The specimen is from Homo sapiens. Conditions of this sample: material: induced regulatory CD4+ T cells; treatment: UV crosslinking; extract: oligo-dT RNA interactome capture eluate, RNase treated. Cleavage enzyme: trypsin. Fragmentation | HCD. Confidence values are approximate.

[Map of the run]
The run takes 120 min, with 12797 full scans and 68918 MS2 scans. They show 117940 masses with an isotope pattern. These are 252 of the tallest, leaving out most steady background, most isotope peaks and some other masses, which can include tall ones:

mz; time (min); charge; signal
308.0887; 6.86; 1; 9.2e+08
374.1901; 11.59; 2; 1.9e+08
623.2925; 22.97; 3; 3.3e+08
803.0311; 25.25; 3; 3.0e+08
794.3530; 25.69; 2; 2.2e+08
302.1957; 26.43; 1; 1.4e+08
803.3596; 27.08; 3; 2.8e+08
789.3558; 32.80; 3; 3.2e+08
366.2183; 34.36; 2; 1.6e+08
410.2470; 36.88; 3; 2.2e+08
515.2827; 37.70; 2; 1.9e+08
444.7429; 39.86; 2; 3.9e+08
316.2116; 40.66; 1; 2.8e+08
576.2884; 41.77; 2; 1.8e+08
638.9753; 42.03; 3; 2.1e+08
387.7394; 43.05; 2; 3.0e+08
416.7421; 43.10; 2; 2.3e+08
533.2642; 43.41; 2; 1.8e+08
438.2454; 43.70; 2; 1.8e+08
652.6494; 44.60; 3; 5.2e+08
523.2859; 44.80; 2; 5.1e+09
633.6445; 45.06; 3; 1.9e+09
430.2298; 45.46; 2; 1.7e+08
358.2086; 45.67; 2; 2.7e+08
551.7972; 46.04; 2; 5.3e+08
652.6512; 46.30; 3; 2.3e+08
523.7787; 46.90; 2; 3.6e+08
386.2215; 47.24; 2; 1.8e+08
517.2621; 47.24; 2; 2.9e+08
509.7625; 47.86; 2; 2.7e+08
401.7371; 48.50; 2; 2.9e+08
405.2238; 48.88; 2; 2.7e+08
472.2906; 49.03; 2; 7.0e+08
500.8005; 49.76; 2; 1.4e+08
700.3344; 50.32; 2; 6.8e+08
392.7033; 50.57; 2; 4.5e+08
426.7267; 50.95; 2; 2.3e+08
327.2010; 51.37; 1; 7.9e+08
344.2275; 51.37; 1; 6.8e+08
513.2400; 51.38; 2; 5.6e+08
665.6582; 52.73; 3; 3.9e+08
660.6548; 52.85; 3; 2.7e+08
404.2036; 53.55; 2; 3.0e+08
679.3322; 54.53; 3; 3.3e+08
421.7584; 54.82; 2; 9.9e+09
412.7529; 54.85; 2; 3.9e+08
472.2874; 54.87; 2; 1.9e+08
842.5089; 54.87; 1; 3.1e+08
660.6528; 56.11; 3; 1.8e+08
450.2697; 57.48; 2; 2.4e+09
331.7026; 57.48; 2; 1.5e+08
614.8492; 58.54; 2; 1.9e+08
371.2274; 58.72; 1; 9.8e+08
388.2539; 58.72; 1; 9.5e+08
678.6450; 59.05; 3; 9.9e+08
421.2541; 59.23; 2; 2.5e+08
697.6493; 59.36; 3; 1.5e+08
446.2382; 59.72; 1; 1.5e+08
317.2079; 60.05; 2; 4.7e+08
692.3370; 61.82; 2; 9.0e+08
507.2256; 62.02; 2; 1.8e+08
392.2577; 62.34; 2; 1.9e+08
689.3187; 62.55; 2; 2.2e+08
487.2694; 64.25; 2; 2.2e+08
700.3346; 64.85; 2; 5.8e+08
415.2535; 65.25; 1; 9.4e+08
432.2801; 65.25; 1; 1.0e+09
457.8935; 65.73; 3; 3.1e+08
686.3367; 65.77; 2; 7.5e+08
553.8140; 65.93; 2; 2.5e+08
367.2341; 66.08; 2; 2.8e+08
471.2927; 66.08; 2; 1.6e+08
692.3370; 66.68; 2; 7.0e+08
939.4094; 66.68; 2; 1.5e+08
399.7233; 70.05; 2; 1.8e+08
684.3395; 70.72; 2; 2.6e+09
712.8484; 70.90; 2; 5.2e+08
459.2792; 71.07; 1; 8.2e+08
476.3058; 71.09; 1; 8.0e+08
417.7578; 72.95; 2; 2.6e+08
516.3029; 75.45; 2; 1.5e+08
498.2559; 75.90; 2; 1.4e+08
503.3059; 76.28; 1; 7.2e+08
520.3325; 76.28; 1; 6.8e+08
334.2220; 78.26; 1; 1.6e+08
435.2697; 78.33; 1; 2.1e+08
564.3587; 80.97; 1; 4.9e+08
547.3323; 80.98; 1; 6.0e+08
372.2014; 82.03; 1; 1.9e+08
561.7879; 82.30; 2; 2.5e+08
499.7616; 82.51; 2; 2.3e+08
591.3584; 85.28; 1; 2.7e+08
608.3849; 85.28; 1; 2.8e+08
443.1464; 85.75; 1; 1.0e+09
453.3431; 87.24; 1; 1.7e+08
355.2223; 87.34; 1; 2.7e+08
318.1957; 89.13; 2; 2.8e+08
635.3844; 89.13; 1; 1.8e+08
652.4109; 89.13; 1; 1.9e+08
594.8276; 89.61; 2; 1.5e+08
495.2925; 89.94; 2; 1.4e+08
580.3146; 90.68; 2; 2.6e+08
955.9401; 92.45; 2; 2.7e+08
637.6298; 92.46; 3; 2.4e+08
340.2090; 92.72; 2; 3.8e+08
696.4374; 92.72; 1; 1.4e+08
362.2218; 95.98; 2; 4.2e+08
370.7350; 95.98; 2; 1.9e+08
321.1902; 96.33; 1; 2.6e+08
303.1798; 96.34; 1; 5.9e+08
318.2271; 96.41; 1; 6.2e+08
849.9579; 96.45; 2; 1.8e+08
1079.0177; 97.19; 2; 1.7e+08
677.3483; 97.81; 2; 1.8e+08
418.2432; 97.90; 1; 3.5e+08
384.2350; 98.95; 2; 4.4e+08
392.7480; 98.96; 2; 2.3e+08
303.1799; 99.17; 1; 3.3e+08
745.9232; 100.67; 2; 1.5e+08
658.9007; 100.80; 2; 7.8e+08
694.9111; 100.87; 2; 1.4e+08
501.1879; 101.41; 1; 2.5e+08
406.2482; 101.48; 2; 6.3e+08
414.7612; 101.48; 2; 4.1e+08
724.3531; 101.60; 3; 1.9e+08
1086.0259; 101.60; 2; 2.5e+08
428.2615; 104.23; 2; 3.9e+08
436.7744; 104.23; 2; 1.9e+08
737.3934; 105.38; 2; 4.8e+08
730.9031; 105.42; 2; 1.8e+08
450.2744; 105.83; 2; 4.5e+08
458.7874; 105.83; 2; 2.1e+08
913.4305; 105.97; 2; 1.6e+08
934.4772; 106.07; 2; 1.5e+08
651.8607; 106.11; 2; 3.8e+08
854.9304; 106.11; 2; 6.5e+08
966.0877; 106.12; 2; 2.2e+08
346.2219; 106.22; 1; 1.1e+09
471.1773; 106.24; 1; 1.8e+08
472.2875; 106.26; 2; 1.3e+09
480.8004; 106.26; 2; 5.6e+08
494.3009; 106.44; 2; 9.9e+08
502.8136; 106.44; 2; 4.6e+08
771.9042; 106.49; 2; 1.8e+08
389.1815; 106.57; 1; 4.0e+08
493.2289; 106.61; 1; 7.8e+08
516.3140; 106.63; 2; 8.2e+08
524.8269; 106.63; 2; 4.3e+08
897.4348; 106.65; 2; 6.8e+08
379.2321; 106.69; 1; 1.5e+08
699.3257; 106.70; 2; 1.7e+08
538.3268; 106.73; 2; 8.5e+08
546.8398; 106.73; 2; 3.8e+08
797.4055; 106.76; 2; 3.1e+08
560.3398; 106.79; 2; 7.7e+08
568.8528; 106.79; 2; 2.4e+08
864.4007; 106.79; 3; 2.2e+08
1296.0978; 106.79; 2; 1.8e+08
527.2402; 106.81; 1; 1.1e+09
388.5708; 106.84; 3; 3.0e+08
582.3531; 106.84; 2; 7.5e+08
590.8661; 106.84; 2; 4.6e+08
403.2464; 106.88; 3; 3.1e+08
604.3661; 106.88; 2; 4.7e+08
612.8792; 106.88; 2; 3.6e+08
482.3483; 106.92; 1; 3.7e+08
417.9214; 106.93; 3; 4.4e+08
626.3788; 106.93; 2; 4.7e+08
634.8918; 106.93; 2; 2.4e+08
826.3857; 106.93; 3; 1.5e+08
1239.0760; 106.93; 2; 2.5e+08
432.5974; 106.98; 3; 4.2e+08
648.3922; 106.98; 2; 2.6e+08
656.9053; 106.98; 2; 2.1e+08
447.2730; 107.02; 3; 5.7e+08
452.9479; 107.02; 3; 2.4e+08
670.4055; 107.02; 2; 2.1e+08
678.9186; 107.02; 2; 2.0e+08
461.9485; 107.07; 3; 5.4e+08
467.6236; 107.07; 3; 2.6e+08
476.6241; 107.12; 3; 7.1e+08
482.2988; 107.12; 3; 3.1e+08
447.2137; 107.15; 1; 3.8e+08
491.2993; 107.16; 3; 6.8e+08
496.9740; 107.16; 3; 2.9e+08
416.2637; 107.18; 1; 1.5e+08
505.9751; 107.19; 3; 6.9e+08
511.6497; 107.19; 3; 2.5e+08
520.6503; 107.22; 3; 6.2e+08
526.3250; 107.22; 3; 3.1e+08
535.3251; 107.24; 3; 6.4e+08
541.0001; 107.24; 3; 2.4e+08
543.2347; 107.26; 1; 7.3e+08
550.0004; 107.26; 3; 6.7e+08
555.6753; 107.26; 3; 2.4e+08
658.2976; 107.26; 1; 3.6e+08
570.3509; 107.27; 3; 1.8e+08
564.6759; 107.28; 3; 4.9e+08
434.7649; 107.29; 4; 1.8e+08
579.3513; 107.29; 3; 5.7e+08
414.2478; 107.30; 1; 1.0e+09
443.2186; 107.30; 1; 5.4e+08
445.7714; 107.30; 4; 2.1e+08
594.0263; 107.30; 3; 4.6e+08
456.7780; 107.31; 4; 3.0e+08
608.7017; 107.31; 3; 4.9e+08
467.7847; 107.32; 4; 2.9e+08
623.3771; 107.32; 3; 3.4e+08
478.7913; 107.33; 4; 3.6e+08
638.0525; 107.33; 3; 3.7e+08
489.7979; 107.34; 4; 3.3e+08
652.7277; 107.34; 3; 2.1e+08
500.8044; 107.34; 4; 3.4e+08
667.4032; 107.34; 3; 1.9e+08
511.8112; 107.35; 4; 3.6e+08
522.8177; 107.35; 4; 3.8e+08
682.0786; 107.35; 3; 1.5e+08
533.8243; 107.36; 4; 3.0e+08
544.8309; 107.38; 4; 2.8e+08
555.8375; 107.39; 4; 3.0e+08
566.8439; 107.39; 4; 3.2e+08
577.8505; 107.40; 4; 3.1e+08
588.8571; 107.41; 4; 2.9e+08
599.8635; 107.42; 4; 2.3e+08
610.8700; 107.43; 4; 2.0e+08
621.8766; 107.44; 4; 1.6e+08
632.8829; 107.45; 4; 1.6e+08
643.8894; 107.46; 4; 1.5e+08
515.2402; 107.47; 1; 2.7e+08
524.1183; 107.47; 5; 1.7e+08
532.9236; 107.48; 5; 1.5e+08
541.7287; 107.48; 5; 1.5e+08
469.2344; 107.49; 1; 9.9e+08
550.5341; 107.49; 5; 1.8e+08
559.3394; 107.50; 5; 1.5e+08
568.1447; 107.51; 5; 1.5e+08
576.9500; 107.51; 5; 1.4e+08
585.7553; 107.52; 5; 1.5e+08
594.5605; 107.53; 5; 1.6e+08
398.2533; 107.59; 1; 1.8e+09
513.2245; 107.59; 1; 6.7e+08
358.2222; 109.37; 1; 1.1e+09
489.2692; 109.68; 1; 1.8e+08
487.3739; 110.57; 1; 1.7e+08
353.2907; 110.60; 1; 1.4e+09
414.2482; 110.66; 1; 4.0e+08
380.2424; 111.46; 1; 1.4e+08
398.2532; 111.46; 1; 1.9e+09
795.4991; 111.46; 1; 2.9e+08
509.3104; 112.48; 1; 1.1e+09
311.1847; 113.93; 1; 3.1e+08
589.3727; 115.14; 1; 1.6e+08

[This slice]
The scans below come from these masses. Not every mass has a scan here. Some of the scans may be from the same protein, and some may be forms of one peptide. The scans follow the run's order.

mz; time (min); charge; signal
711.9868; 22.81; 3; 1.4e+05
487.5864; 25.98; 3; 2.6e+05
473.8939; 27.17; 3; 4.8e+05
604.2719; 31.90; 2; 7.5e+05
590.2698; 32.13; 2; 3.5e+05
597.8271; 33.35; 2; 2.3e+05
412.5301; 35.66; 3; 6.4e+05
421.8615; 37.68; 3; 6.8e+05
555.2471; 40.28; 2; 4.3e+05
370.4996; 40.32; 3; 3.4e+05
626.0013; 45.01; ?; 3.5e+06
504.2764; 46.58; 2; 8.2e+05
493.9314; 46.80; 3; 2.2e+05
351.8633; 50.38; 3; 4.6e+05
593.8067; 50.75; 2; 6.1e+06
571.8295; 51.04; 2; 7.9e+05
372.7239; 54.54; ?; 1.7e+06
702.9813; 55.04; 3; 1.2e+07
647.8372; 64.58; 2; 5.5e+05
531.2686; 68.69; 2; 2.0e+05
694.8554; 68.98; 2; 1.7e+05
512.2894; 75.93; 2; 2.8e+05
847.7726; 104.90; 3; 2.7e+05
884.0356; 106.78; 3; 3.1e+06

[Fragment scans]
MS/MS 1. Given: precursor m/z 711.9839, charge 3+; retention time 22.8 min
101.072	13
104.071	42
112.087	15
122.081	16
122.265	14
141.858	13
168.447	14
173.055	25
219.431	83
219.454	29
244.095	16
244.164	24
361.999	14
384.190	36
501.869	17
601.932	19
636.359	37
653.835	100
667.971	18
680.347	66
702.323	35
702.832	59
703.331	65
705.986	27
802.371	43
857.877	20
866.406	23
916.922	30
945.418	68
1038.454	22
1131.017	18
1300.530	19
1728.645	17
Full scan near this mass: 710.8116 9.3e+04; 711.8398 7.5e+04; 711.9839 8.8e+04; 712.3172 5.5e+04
Match: DGAGTQGGEESQSRREDEPK at M+1
Reliability: 0.90
From: E3 ubiquitin-protein ligase TRIM56 (TRIM56, Q9BRZ2)
Fragment assignments: y17^2+ 945.418, y14^2+ 802.371, y16^2+ 916.922, prec-NH3^3+ 705.986, b2 173.055, y2 244.164, y15^2+ 866.406, y15-NH3^2+ 857.877, b3 244.095, Imm-R-NH3 112.087, Imm-Q 101.072

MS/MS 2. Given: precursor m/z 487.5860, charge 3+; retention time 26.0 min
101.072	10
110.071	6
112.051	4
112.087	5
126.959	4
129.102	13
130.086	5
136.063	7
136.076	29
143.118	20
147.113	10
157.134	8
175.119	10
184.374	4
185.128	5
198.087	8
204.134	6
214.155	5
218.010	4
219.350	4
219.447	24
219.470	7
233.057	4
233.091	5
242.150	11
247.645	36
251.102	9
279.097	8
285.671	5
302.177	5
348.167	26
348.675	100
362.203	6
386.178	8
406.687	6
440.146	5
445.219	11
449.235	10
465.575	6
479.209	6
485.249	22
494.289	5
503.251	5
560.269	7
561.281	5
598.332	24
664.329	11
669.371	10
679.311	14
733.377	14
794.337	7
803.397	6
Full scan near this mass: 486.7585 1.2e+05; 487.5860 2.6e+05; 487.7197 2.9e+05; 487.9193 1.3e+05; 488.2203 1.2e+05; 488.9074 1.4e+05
Match: (cam)-GRDVIAQSQSGTGK
Reliability: 0.50
Not ruled out: GRD(cam)VIAQSQSGTGK [0.15]
These differ only in where the modification sits.
From: Eukaryotic initiation factor 4A-III (EIF4A3, P38919), if the peptide is right
Fragment assignments, assuming the first: b5 598.332, b4 485.249, y1-H2O 129.102, y7 664.329, Imm-Q 101.072, b6 669.371, y5 449.235, y1 147.113, b3 386.178, y6-NH3 560.269, y2 204.134, y4 362.203, y1-NH3 130.086, Imm-R-NH3 112.087

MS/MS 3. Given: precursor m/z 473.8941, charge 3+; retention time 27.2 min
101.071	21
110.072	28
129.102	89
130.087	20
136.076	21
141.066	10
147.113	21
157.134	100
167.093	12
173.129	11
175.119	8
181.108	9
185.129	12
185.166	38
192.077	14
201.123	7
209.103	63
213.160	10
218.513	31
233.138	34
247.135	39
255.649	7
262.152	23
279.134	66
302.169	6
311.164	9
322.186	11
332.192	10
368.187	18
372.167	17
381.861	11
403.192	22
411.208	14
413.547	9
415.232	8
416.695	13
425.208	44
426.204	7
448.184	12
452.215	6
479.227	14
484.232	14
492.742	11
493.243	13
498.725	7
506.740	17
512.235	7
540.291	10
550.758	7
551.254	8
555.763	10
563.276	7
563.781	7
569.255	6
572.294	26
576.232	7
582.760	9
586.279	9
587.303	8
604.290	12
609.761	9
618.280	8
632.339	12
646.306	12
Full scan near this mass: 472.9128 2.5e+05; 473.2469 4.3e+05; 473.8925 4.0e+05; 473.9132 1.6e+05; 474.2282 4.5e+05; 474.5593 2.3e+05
Match: AIAHYEQQM(ox)GQK
Reliability: 0.90
From: Guanylate-binding protein 1 (GBP1, P32455) (or a close relative)
Fragment assignments: a2 157.134, y1-H2O 129.102, Imm-H 110.072, Imm-Y 136.076, y1 147.113, Imm-Q 101.071, y1-NH3 130.087, int AHY 372.167, y4 479.227, b2 185.129, int IAH 322.186, y3 332.192, y10-CH4SO^2+ 586.279, y10-NH3^2+ 609.761, y9^2+ 582.760, y10^2+ 618.280, y4-CH4SO 415.232, y9-CH4SO^2+ 550.758

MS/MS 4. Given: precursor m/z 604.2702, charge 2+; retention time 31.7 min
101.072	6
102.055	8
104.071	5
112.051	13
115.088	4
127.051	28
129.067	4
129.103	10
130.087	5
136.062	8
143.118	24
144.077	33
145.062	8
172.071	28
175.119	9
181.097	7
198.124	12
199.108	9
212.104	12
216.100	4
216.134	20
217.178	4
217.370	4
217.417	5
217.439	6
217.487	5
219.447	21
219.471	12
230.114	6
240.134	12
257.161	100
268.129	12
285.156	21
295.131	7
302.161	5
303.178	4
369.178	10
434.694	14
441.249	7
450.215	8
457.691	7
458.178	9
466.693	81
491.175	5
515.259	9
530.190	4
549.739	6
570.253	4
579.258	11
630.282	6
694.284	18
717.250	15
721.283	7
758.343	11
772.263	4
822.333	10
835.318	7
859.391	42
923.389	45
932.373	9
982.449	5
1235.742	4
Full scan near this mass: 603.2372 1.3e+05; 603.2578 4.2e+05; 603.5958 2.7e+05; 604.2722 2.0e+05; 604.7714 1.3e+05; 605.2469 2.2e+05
Match: (cam)-NLTQDEM(ox)QR
Reliability: 0.85
From: Eukaryotic translation initiation factor 3 subunit A (EIF3A, Q14152)
Fragment assignments: a2 257.161, y7 923.389, y7-CH4SO 859.391, a1 144.077, b1 172.071, b2 285.156, y5 694.284, b2-NH3 268.129, y4 579.258, b6 758.343, b3-NH3 369.178, y6 822.333, y1 175.119, y4-CH4SO 515.259, y3 450.215, Imm-E 102.055, Imm-Q 101.072, y5-CH4SO 630.282, y2 303.178

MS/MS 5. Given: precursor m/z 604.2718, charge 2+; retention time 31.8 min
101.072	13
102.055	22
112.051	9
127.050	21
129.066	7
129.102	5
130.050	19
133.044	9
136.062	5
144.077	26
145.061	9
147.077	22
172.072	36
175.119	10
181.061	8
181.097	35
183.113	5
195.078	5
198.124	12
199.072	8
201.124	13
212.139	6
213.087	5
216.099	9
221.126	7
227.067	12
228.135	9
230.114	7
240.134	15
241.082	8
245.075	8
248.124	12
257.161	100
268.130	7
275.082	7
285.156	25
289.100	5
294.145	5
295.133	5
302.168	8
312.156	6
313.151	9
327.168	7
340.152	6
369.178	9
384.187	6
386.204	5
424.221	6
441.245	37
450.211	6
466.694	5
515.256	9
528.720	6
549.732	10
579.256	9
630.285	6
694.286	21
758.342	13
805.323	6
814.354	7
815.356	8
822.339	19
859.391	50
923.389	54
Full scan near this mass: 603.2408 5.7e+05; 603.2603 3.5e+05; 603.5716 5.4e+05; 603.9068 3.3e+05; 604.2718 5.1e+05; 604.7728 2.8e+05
The same precursor as scan 4 and at about the same time. Shared peaks include that scan's b1, b2, y1, y3, y4, y5, y6 and y7.
Match: (cam)-NLTQDEM(ox)QR
Reliability: 0.85
From: Eukaryotic translation initiation factor 3 subunit A (EIF3A, Q14152)
Fragment assignments: a2 257.161, y7 923.389, y7-CH4SO 859.391, b1 172.072, a1 144.077, b2 285.156, Imm-E 102.055, y5 694.286, y6 822.339, y6-CH4SO 758.342, Imm-Q 101.072, y1 175.119, b3-NH3 369.178, y4 579.256, y4-CH4SO 515.256, b2-NH3 268.130, y5-CH4SO 630.285, y6-NH3 805.323, y3 450.211, b3 386.204

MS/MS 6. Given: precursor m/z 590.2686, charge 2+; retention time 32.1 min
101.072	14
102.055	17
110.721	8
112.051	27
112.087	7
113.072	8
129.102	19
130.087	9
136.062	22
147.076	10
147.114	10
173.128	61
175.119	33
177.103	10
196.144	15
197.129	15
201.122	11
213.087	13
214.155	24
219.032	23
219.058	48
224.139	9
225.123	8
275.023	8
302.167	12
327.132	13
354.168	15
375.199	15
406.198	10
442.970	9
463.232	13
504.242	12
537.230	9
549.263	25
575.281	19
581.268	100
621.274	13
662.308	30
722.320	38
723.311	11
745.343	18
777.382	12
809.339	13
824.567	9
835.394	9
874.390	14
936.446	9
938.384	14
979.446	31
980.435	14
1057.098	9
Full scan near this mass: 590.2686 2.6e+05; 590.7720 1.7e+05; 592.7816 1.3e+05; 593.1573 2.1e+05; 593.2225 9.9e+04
Match: QLEM(ox)SAEAER
Reliability: 0.99
From: Plectin (PLEC, Q15149)
Fragment assignments: prec-H2O^2+ 581.268, y1 175.119, y6 662.308, a2 214.155, y5 575.281, y7-CH4SO 745.343, Imm-E 102.055, b3-NH3 354.168, y3 375.199, y8-CH4SO 874.390, a1 101.072, y8 938.384, y7 809.339, y4 504.242, b2-H2O 224.139, b2-NH3 225.123, Imm-R-NH3 112.087

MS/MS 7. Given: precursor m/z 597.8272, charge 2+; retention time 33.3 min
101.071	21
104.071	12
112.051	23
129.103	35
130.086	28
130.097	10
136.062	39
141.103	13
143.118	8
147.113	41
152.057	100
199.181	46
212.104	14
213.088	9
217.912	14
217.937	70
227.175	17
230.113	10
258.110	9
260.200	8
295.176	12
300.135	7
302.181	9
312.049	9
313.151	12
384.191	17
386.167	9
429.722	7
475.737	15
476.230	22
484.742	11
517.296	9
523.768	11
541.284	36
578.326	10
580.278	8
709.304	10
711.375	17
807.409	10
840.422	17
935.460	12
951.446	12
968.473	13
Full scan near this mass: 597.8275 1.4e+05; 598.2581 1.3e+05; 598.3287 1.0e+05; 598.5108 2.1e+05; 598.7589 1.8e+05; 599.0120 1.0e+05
Match: ILQEH(cam)EQIK
Reliability: 0.75
From: Eukaryotic translation initiation factor 3 subunit A (EIF3A, Q14152), if the peptide is right
Fragment assignments: a2 199.181, y1 147.113, y8^2+ 541.284, y1-H2O 129.103, y1-NH3 130.086, y7-NH3^2+ 476.230, Imm-Q 101.071, b2 227.175, y6 840.422, y5 711.375, y7-H2O^2+ 475.737, y7 968.473, b7 935.460, y7-NH3 951.446, y7^2+ 484.742, b6 807.409, y4 517.296, y2 260.200

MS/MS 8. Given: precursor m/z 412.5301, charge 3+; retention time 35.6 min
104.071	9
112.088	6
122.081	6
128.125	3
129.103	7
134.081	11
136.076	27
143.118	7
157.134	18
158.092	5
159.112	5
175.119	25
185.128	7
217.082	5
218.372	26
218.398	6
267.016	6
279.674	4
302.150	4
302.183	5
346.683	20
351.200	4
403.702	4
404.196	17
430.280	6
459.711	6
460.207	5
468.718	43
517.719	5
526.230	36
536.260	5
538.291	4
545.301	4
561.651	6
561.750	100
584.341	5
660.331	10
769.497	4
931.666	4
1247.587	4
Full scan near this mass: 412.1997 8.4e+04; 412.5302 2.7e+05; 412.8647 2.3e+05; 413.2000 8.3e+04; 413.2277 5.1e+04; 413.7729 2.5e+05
Match: IADEDRGNW(kyn)R
Reliability: 0.85
From: Eukaryotic translation initiation factor 3 subunit A (EIF3A, Q14152)
Fragment assignments: y9^2+ 561.750, y7^2+ 468.718, y8^2+ 526.230, y1 175.119, y5^2+ 346.683, a2 157.134, y6^2+ 404.196, b2 185.128, Imm-R-NH3 112.088, y7-H2O^2+ 459.711, y7-NH3^2+ 460.207, y4 536.260, y1-NH3 158.092, y8-NH3^2+ 517.719

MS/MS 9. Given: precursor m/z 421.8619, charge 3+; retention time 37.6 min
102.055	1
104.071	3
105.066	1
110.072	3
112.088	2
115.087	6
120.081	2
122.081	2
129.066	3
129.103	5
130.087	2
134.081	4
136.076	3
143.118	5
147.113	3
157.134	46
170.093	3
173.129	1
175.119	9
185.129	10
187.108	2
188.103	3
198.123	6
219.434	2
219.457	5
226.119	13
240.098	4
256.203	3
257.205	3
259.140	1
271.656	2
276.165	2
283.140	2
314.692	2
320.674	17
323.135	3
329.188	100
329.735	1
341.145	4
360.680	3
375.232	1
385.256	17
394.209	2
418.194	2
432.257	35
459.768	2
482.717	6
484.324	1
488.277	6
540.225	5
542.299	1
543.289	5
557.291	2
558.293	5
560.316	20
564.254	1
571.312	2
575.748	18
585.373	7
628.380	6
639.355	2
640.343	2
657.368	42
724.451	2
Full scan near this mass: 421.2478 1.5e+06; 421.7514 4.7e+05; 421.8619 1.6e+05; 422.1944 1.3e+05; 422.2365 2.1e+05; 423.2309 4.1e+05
Relative to scan 8, the neutral mass is about 28.00 Da heavier. Recurring here: scan 8's b2 and y1. Moved by the same mass, divided by the ion's charge: scan 8's y4 to 564.254, y5^2+ to 360.680, y6^2+ to 418.194, y7^2+ to 482.717, y8^2+ to 540.225.
Match: IADEDRGNW(diox)R
Reliability: 0.70
From: Eukaryotic translation initiation factor 3 subunit A (EIF3A, Q14152), if the peptide is right
Fragment assignments: a2 157.134, y9^2+ 575.748, b2 185.129, y1 175.119, y7^2+ 482.717, y8^2+ 540.225, y5^2+ 360.680, y6^2+ 418.194, Imm-R-NH3 112.088, y4 564.254, Imm-E 102.055

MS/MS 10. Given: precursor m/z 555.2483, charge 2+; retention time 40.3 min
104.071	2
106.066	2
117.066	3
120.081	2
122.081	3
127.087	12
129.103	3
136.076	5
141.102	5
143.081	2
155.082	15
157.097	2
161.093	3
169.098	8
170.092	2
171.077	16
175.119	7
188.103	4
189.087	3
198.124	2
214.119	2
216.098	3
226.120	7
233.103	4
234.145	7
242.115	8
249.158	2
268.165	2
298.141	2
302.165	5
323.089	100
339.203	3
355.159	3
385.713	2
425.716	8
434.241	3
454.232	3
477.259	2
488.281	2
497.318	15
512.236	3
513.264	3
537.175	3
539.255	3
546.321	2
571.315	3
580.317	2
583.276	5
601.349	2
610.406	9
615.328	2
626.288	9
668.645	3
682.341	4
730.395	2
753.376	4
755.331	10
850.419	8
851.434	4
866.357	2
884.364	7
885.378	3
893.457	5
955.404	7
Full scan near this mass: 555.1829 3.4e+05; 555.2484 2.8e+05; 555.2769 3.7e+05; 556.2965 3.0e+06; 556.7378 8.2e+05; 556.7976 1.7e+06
Match: GPAEESSSW(kyn)R
Reliability: 0.85
From: Eukaryotic translation initiation factor 3 subunit A (EIF3A, Q14152)
Fragment assignments: b2 155.082, a2 127.087, y6 755.331, y5 626.288, y1 175.119, b3 226.120, y7 884.364, y8 955.404, y4 539.255, b4 355.159, a3 198.124, y7-H2O 866.357, int PAE 298.141

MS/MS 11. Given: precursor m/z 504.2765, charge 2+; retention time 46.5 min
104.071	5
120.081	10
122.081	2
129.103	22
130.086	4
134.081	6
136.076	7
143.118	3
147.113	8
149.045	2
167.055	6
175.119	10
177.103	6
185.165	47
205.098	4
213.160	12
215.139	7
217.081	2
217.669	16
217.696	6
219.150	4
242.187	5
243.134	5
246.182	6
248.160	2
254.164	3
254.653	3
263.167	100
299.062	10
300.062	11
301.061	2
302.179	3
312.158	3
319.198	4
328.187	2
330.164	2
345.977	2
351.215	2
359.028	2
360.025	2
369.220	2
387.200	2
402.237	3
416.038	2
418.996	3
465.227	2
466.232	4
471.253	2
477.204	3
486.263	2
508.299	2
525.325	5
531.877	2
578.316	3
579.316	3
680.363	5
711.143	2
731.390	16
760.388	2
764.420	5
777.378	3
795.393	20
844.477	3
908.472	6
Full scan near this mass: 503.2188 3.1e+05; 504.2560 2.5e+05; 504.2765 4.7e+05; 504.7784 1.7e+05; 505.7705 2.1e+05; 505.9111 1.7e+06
Match: VLDTIM(ox)ATK
Reliability: 0.99
From: Protein mono-ADP-ribosyltransferase PARP14 (PARP14, Q460N5)
Fragment assignments: a2 185.165, y1-H2O 129.103, y7 795.393, y7-CH4SO 731.390, b2 213.160, y1 147.113, y8 908.472, y6 680.363, y4 466.232, y3 319.198, y1-NH3 130.086, y5 579.316, y8-CH4SO 844.477, int LDT-H2O 312.158, y4-CH4SO 402.237, y7-H2O 777.378, y2 248.160, b7 760.388, int LDT 330.164, b3 328.187

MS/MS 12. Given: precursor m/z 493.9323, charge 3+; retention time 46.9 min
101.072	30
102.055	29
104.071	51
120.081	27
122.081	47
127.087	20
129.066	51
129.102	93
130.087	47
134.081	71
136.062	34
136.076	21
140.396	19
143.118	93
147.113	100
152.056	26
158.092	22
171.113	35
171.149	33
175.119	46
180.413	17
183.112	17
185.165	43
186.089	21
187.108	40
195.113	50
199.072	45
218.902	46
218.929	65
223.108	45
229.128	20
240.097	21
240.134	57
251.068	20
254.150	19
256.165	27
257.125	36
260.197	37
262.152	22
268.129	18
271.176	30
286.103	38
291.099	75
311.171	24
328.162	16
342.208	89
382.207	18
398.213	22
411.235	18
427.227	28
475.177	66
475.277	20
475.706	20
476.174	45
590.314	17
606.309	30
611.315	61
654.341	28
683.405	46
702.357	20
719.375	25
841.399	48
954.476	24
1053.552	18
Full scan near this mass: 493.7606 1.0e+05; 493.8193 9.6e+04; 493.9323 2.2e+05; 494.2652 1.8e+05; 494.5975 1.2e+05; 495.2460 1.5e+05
Match: AGGAAVVITEPEHTK
Reliability: 0.99
From: Protein RCC2 (RCC2, Q9P258)
Fragment assignments: y1 147.113, y1-H2O 129.102, y5 611.315, b2 129.066, y7 841.399, y1-NH3 130.087, b4 257.125, a2 101.072, Imm-E 102.055, b6 427.227, y8 954.476, a3 158.092, b3 186.089, a4 229.128, y9 1053.552, b5 328.162

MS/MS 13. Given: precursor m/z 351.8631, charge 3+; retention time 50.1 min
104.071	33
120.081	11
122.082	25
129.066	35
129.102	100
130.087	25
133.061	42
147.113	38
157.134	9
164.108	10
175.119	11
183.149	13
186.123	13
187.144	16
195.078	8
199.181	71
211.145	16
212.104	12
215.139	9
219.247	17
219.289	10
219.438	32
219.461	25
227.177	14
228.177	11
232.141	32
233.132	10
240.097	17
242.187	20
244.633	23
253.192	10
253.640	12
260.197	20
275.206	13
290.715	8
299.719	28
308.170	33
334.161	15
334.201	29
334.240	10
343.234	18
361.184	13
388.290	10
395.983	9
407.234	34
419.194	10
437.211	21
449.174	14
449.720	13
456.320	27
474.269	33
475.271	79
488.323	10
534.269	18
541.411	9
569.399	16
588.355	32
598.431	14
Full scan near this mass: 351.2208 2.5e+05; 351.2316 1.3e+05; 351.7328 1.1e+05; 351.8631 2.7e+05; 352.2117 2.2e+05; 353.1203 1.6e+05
Match: (cam)-IHEPIM(ox)LK
Reliability: 0.20
Not ruled out: IH(cam)EPIM(ox)LK [0.15]
These differ only in where the modification sits.
From: Eukaryotic translation initiation factor 3 subunit A (EIF3A, Q14152), if the peptide is right
Fragment assignments, assuming the first: y1-H2O 129.102, y1 147.113, y3 407.234, b2 308.170, y4-CH4SO 456.320, y1-NH3 130.087, b3 437.211, y2 260.197, y2-H2O 242.187, y3-CH4SO 343.234, b4 534.269

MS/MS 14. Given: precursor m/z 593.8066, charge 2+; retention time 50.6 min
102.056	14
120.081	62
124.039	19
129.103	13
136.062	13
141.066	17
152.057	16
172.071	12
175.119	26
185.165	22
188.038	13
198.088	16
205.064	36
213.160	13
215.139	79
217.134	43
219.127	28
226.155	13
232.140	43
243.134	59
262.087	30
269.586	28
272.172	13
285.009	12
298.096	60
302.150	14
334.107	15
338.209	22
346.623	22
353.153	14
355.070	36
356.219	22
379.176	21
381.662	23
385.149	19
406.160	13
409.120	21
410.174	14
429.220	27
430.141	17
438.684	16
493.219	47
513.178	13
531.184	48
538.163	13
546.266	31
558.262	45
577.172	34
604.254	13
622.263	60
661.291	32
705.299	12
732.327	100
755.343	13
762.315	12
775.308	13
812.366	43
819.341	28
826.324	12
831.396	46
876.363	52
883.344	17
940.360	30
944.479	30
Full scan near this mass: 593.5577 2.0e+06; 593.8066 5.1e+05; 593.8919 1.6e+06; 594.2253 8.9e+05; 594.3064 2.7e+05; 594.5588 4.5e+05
Match: EILVADEQNR
Reliability: 0.99
From: E3 ubiquitin-protein ligase TRIM56 (TRIM56, Q9BRZ2)
Fragment assignments: y6 732.327, a2 215.139, b2 243.134, y7 831.396, y5 661.291, y4 546.266, y8 944.479, y1 175.119, b3 356.219, b3-H2O 338.209, a1 102.056

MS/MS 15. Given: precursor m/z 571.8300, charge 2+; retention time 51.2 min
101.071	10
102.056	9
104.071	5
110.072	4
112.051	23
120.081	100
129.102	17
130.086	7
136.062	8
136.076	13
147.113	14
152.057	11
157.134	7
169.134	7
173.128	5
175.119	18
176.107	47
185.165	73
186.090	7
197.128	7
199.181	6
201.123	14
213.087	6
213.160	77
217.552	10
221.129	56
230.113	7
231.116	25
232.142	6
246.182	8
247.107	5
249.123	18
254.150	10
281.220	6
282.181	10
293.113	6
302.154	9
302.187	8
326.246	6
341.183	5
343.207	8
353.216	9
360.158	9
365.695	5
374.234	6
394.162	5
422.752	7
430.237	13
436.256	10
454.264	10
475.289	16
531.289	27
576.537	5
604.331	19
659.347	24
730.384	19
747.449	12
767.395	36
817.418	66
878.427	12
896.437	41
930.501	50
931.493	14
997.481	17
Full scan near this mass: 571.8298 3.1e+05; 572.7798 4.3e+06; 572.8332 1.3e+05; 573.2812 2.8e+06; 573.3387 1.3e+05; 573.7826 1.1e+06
Match: VLLSAQTSPAR
Reliability: 0.99
From: Fas-activated serine/threonine kinase (FASTK, Q14296)
Fragment assignments: b2 213.160, a2 185.165, y8 817.418, y9 930.501, y5 531.289, y6 659.347, y7 730.384, y1 175.119, y4 430.237, Imm-Q 101.071, y3 343.207, b3 326.246, y7^2+ 365.695

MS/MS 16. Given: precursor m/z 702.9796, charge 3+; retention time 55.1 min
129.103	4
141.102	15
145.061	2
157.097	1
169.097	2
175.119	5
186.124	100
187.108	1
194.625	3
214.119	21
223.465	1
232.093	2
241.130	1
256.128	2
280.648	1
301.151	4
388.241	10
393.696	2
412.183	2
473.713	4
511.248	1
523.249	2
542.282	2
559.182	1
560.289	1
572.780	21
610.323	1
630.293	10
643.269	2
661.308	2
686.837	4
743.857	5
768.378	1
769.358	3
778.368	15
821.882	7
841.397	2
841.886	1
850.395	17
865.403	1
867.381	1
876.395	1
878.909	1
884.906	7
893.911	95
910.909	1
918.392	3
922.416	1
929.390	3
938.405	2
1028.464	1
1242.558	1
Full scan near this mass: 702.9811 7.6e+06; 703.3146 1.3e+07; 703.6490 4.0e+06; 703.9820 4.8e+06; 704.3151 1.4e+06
Match: unidentified

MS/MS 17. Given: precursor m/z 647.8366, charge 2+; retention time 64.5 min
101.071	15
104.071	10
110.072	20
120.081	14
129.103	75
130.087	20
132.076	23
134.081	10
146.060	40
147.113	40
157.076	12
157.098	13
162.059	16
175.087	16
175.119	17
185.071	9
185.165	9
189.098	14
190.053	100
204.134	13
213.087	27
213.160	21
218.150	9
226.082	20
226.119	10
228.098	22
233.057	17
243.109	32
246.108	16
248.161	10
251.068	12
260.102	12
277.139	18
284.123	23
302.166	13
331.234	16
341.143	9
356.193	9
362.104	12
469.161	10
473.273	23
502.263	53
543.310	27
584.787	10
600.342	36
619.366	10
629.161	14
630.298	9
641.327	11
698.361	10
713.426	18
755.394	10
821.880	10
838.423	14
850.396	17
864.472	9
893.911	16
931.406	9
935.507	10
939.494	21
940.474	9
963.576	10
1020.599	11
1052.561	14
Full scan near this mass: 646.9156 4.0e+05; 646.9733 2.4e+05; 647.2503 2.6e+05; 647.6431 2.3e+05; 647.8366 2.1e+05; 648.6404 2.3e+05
Match: NQLTAM(diox)SSVLAK
Reliability: 0.85
From: Eukaryotic translation initiation factor 3 subunit A (EIF3A, Q14152)
Fragment assignments: y1-H2O 129.103, y1 147.113, b2 243.109, y1-NH3 130.087, b2-NH3 226.082, y3 331.234, Imm-Q 101.071, y10 1052.561, b3 356.193, y2 218.150

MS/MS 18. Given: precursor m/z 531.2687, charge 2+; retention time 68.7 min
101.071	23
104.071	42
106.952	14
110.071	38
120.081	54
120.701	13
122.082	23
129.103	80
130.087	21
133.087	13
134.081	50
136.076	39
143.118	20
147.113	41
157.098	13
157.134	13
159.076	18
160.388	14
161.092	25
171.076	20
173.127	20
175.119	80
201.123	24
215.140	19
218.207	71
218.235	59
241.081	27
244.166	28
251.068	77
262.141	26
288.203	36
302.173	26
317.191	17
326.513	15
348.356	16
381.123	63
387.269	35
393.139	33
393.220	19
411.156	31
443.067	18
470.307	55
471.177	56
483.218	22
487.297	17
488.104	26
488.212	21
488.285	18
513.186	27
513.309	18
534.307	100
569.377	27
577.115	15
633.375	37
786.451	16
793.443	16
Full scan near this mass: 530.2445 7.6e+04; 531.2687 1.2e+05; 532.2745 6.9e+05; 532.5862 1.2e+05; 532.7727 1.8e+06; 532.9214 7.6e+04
Match: (pyro)-QESTVM(ox)VLR
Reliability: 0.99
From: Poly(U)-binding-splicing factor PUF60 (PUF60, Q9UHX1)
Fragment assignments: y4 534.307, y1 175.119, y4-CH4SO 470.307, y5 633.375, y2 288.203, y3 387.269, b4-H2O 411.156, y5-CH4SO 569.377, b2 241.081, Imm-Q 101.071, y5^2+ 317.191

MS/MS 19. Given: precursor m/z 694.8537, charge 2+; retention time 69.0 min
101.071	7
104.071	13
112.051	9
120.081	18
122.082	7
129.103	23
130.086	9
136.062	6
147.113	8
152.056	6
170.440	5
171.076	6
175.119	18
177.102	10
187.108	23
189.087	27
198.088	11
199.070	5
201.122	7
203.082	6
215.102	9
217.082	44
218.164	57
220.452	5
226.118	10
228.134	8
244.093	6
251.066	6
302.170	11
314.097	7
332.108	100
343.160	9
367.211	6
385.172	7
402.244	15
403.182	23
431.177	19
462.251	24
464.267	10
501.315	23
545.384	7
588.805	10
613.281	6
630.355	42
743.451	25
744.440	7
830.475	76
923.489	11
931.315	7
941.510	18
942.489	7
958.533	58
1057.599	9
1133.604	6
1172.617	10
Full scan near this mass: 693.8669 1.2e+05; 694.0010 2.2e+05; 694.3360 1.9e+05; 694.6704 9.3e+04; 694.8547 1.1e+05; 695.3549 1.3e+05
Match: SEDVQSIEVQVR
Reliability: 0.99
From: Protein mono-ADP-ribosyltransferase PARP14 (PARP14, Q460N5)
Fragment assignments: b3 332.108, y7 830.475, y8 958.533, b2 217.082, y5 630.355, a2 189.087, int DV-CO 187.108, a4 403.182, y4 501.315, b4 431.177, y8-NH3 941.510, y1 175.119, y3 402.244, y10 1172.617, y9 1057.599, int DV 215.102, int DVQ 343.160, int VQ 228.134, int SI 201.122, b3-H2O 314.097, Imm-Q 101.071, b2-H2O 199.070

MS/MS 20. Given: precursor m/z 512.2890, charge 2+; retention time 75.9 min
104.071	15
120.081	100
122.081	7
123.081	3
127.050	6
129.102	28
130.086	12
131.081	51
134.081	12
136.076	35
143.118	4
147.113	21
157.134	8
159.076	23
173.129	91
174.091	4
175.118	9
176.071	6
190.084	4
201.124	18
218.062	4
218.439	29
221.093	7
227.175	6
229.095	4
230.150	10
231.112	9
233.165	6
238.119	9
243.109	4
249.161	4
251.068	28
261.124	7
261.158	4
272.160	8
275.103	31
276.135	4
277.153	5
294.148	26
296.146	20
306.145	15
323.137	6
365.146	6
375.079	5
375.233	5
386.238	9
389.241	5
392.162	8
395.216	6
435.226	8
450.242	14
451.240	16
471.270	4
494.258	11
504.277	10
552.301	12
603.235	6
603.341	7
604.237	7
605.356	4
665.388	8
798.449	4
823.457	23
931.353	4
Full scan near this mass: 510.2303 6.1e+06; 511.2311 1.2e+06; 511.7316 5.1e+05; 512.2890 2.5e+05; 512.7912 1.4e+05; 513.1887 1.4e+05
Match: SLSAIYLEK
Reliability: 0.80
From: Plectin (PLEC, Q15149), if the peptide is right
Fragment assignments: a2 173.129, Imm-Y 136.076, y1-H2O 129.102, y7 823.457, y1 147.113, b2 201.124, y1-NH3 130.086, y4 552.301, int LSA 272.160, int SAIY 435.226, y5 665.388, y3 389.241

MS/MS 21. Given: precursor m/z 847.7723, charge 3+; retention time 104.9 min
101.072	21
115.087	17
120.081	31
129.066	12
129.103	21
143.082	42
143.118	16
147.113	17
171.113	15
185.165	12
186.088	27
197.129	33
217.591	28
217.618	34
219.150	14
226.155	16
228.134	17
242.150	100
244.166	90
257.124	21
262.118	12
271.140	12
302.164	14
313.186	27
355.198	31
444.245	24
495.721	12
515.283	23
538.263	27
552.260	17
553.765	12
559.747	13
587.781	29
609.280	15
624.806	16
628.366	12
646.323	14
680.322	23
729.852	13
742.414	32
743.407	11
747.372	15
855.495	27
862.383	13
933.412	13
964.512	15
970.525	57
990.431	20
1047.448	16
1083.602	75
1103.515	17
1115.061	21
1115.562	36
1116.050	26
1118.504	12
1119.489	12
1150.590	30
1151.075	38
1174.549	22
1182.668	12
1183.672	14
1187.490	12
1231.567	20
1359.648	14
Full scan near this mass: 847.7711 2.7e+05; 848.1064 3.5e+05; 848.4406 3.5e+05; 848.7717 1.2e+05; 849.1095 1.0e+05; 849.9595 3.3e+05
Match: AAVAGEDGRM(ox)IASQVVDINLAAEPK
Reliability: 0.98
From: Heterogeneous nuclear ribonucleoprotein C-like 1 (HNRNPCL1, O60812) (or a close relative)
Fragment assignments: b3 242.150, y2 244.166, y9 970.525, b2 143.082, y21^2+ isotope 1115.562, y7 742.414, y3-H2O 355.198, y22^2+ 1150.590, y8 855.495, b4 313.186, y4 444.245, y5 515.283, y21^2+ 1115.061, y1-H2O 129.103, Imm-Q 101.072, a2 115.087, int VAG 228.134, y1 147.113, y2-H2O 226.155, y18^2+ 964.512, y6 628.366

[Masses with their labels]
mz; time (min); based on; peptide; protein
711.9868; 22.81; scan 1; DGAGTQGGEESQSRREDEPK at M+1; TRIM56
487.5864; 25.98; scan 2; (cam)-GRDVIAQSQSGTGK (uncertain); EIF4A3, if the peptide is right
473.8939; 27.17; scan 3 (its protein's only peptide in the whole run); AIAHYEQQM(ox)GQK; GBP1 (or a close relative) (rests on one peptide)
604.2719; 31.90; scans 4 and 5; (cam)-NLTQDEM(ox)QR; EIF3A
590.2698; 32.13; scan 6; QLEM(ox)SAEAER; PLEC
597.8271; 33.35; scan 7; ILQEH(cam)EQIK (uncertain); EIF3A, if the peptide is right
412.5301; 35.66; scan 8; IADEDRGNW(kyn)R; EIF3A
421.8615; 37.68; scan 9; IADEDRGNW(diox)R (uncertain); EIF3A, if the peptide is right
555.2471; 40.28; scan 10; GPAEESSSW(kyn)R; EIF3A
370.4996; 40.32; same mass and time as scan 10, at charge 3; GPAEESSSW(kyn)R; EIF3A
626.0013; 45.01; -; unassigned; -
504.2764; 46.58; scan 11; VLDTIM(ox)ATK; PARP14
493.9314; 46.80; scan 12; AGGAAVVITEPEHTK; RCC2
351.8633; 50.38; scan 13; (cam)-IHEPIM(ox)LK (only a guess); EIF3A, if the peptide is right
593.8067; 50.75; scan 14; EILVADEQNR; TRIM56
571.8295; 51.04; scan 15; VLLSAQTSPAR; FASTK
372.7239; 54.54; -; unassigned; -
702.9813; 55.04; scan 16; unassigned; -
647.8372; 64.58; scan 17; NQLTAM(diox)SSVLAK; EIF3A
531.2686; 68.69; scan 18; (pyro)-QESTVM(ox)VLR; PUF60
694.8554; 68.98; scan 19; SEDVQSIEVQVR; PARP14
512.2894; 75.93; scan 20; SLSAIYLEK (uncertain); PLEC, if the peptide is right
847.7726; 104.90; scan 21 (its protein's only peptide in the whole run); AAVAGEDGRM(ox)IASQVVDINLAAEPK; HNRNPCL1 (or a close relative) (rests on one peptide)
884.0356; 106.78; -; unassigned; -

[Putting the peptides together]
- Scans 1 and 14: 2 peptides of E3 ubiquitin-protein ligase TRIM56 (TRIM56, Q9BRZ2). These scans cover residues 382-401 and 520-529 of its 755 residues.
- Scans 4, 5, 8, 10 and 17: 4 peptides of Eukaryotic translation initiation factor 3 subunit A (EIF3A, Q14152). These scans cover residues 309-317, 521-532, 1001-1010 and 1251-1260 of its 1382 residues. Scans 7, 9 and 13 may belong here too.
- Scans 11 and 19: 2 peptides of Protein mono-ADP-ribosyltransferase PARP14 (PARP14, Q460N5). These scans cover residues 279-287 and 439-450 of its 1801 residues.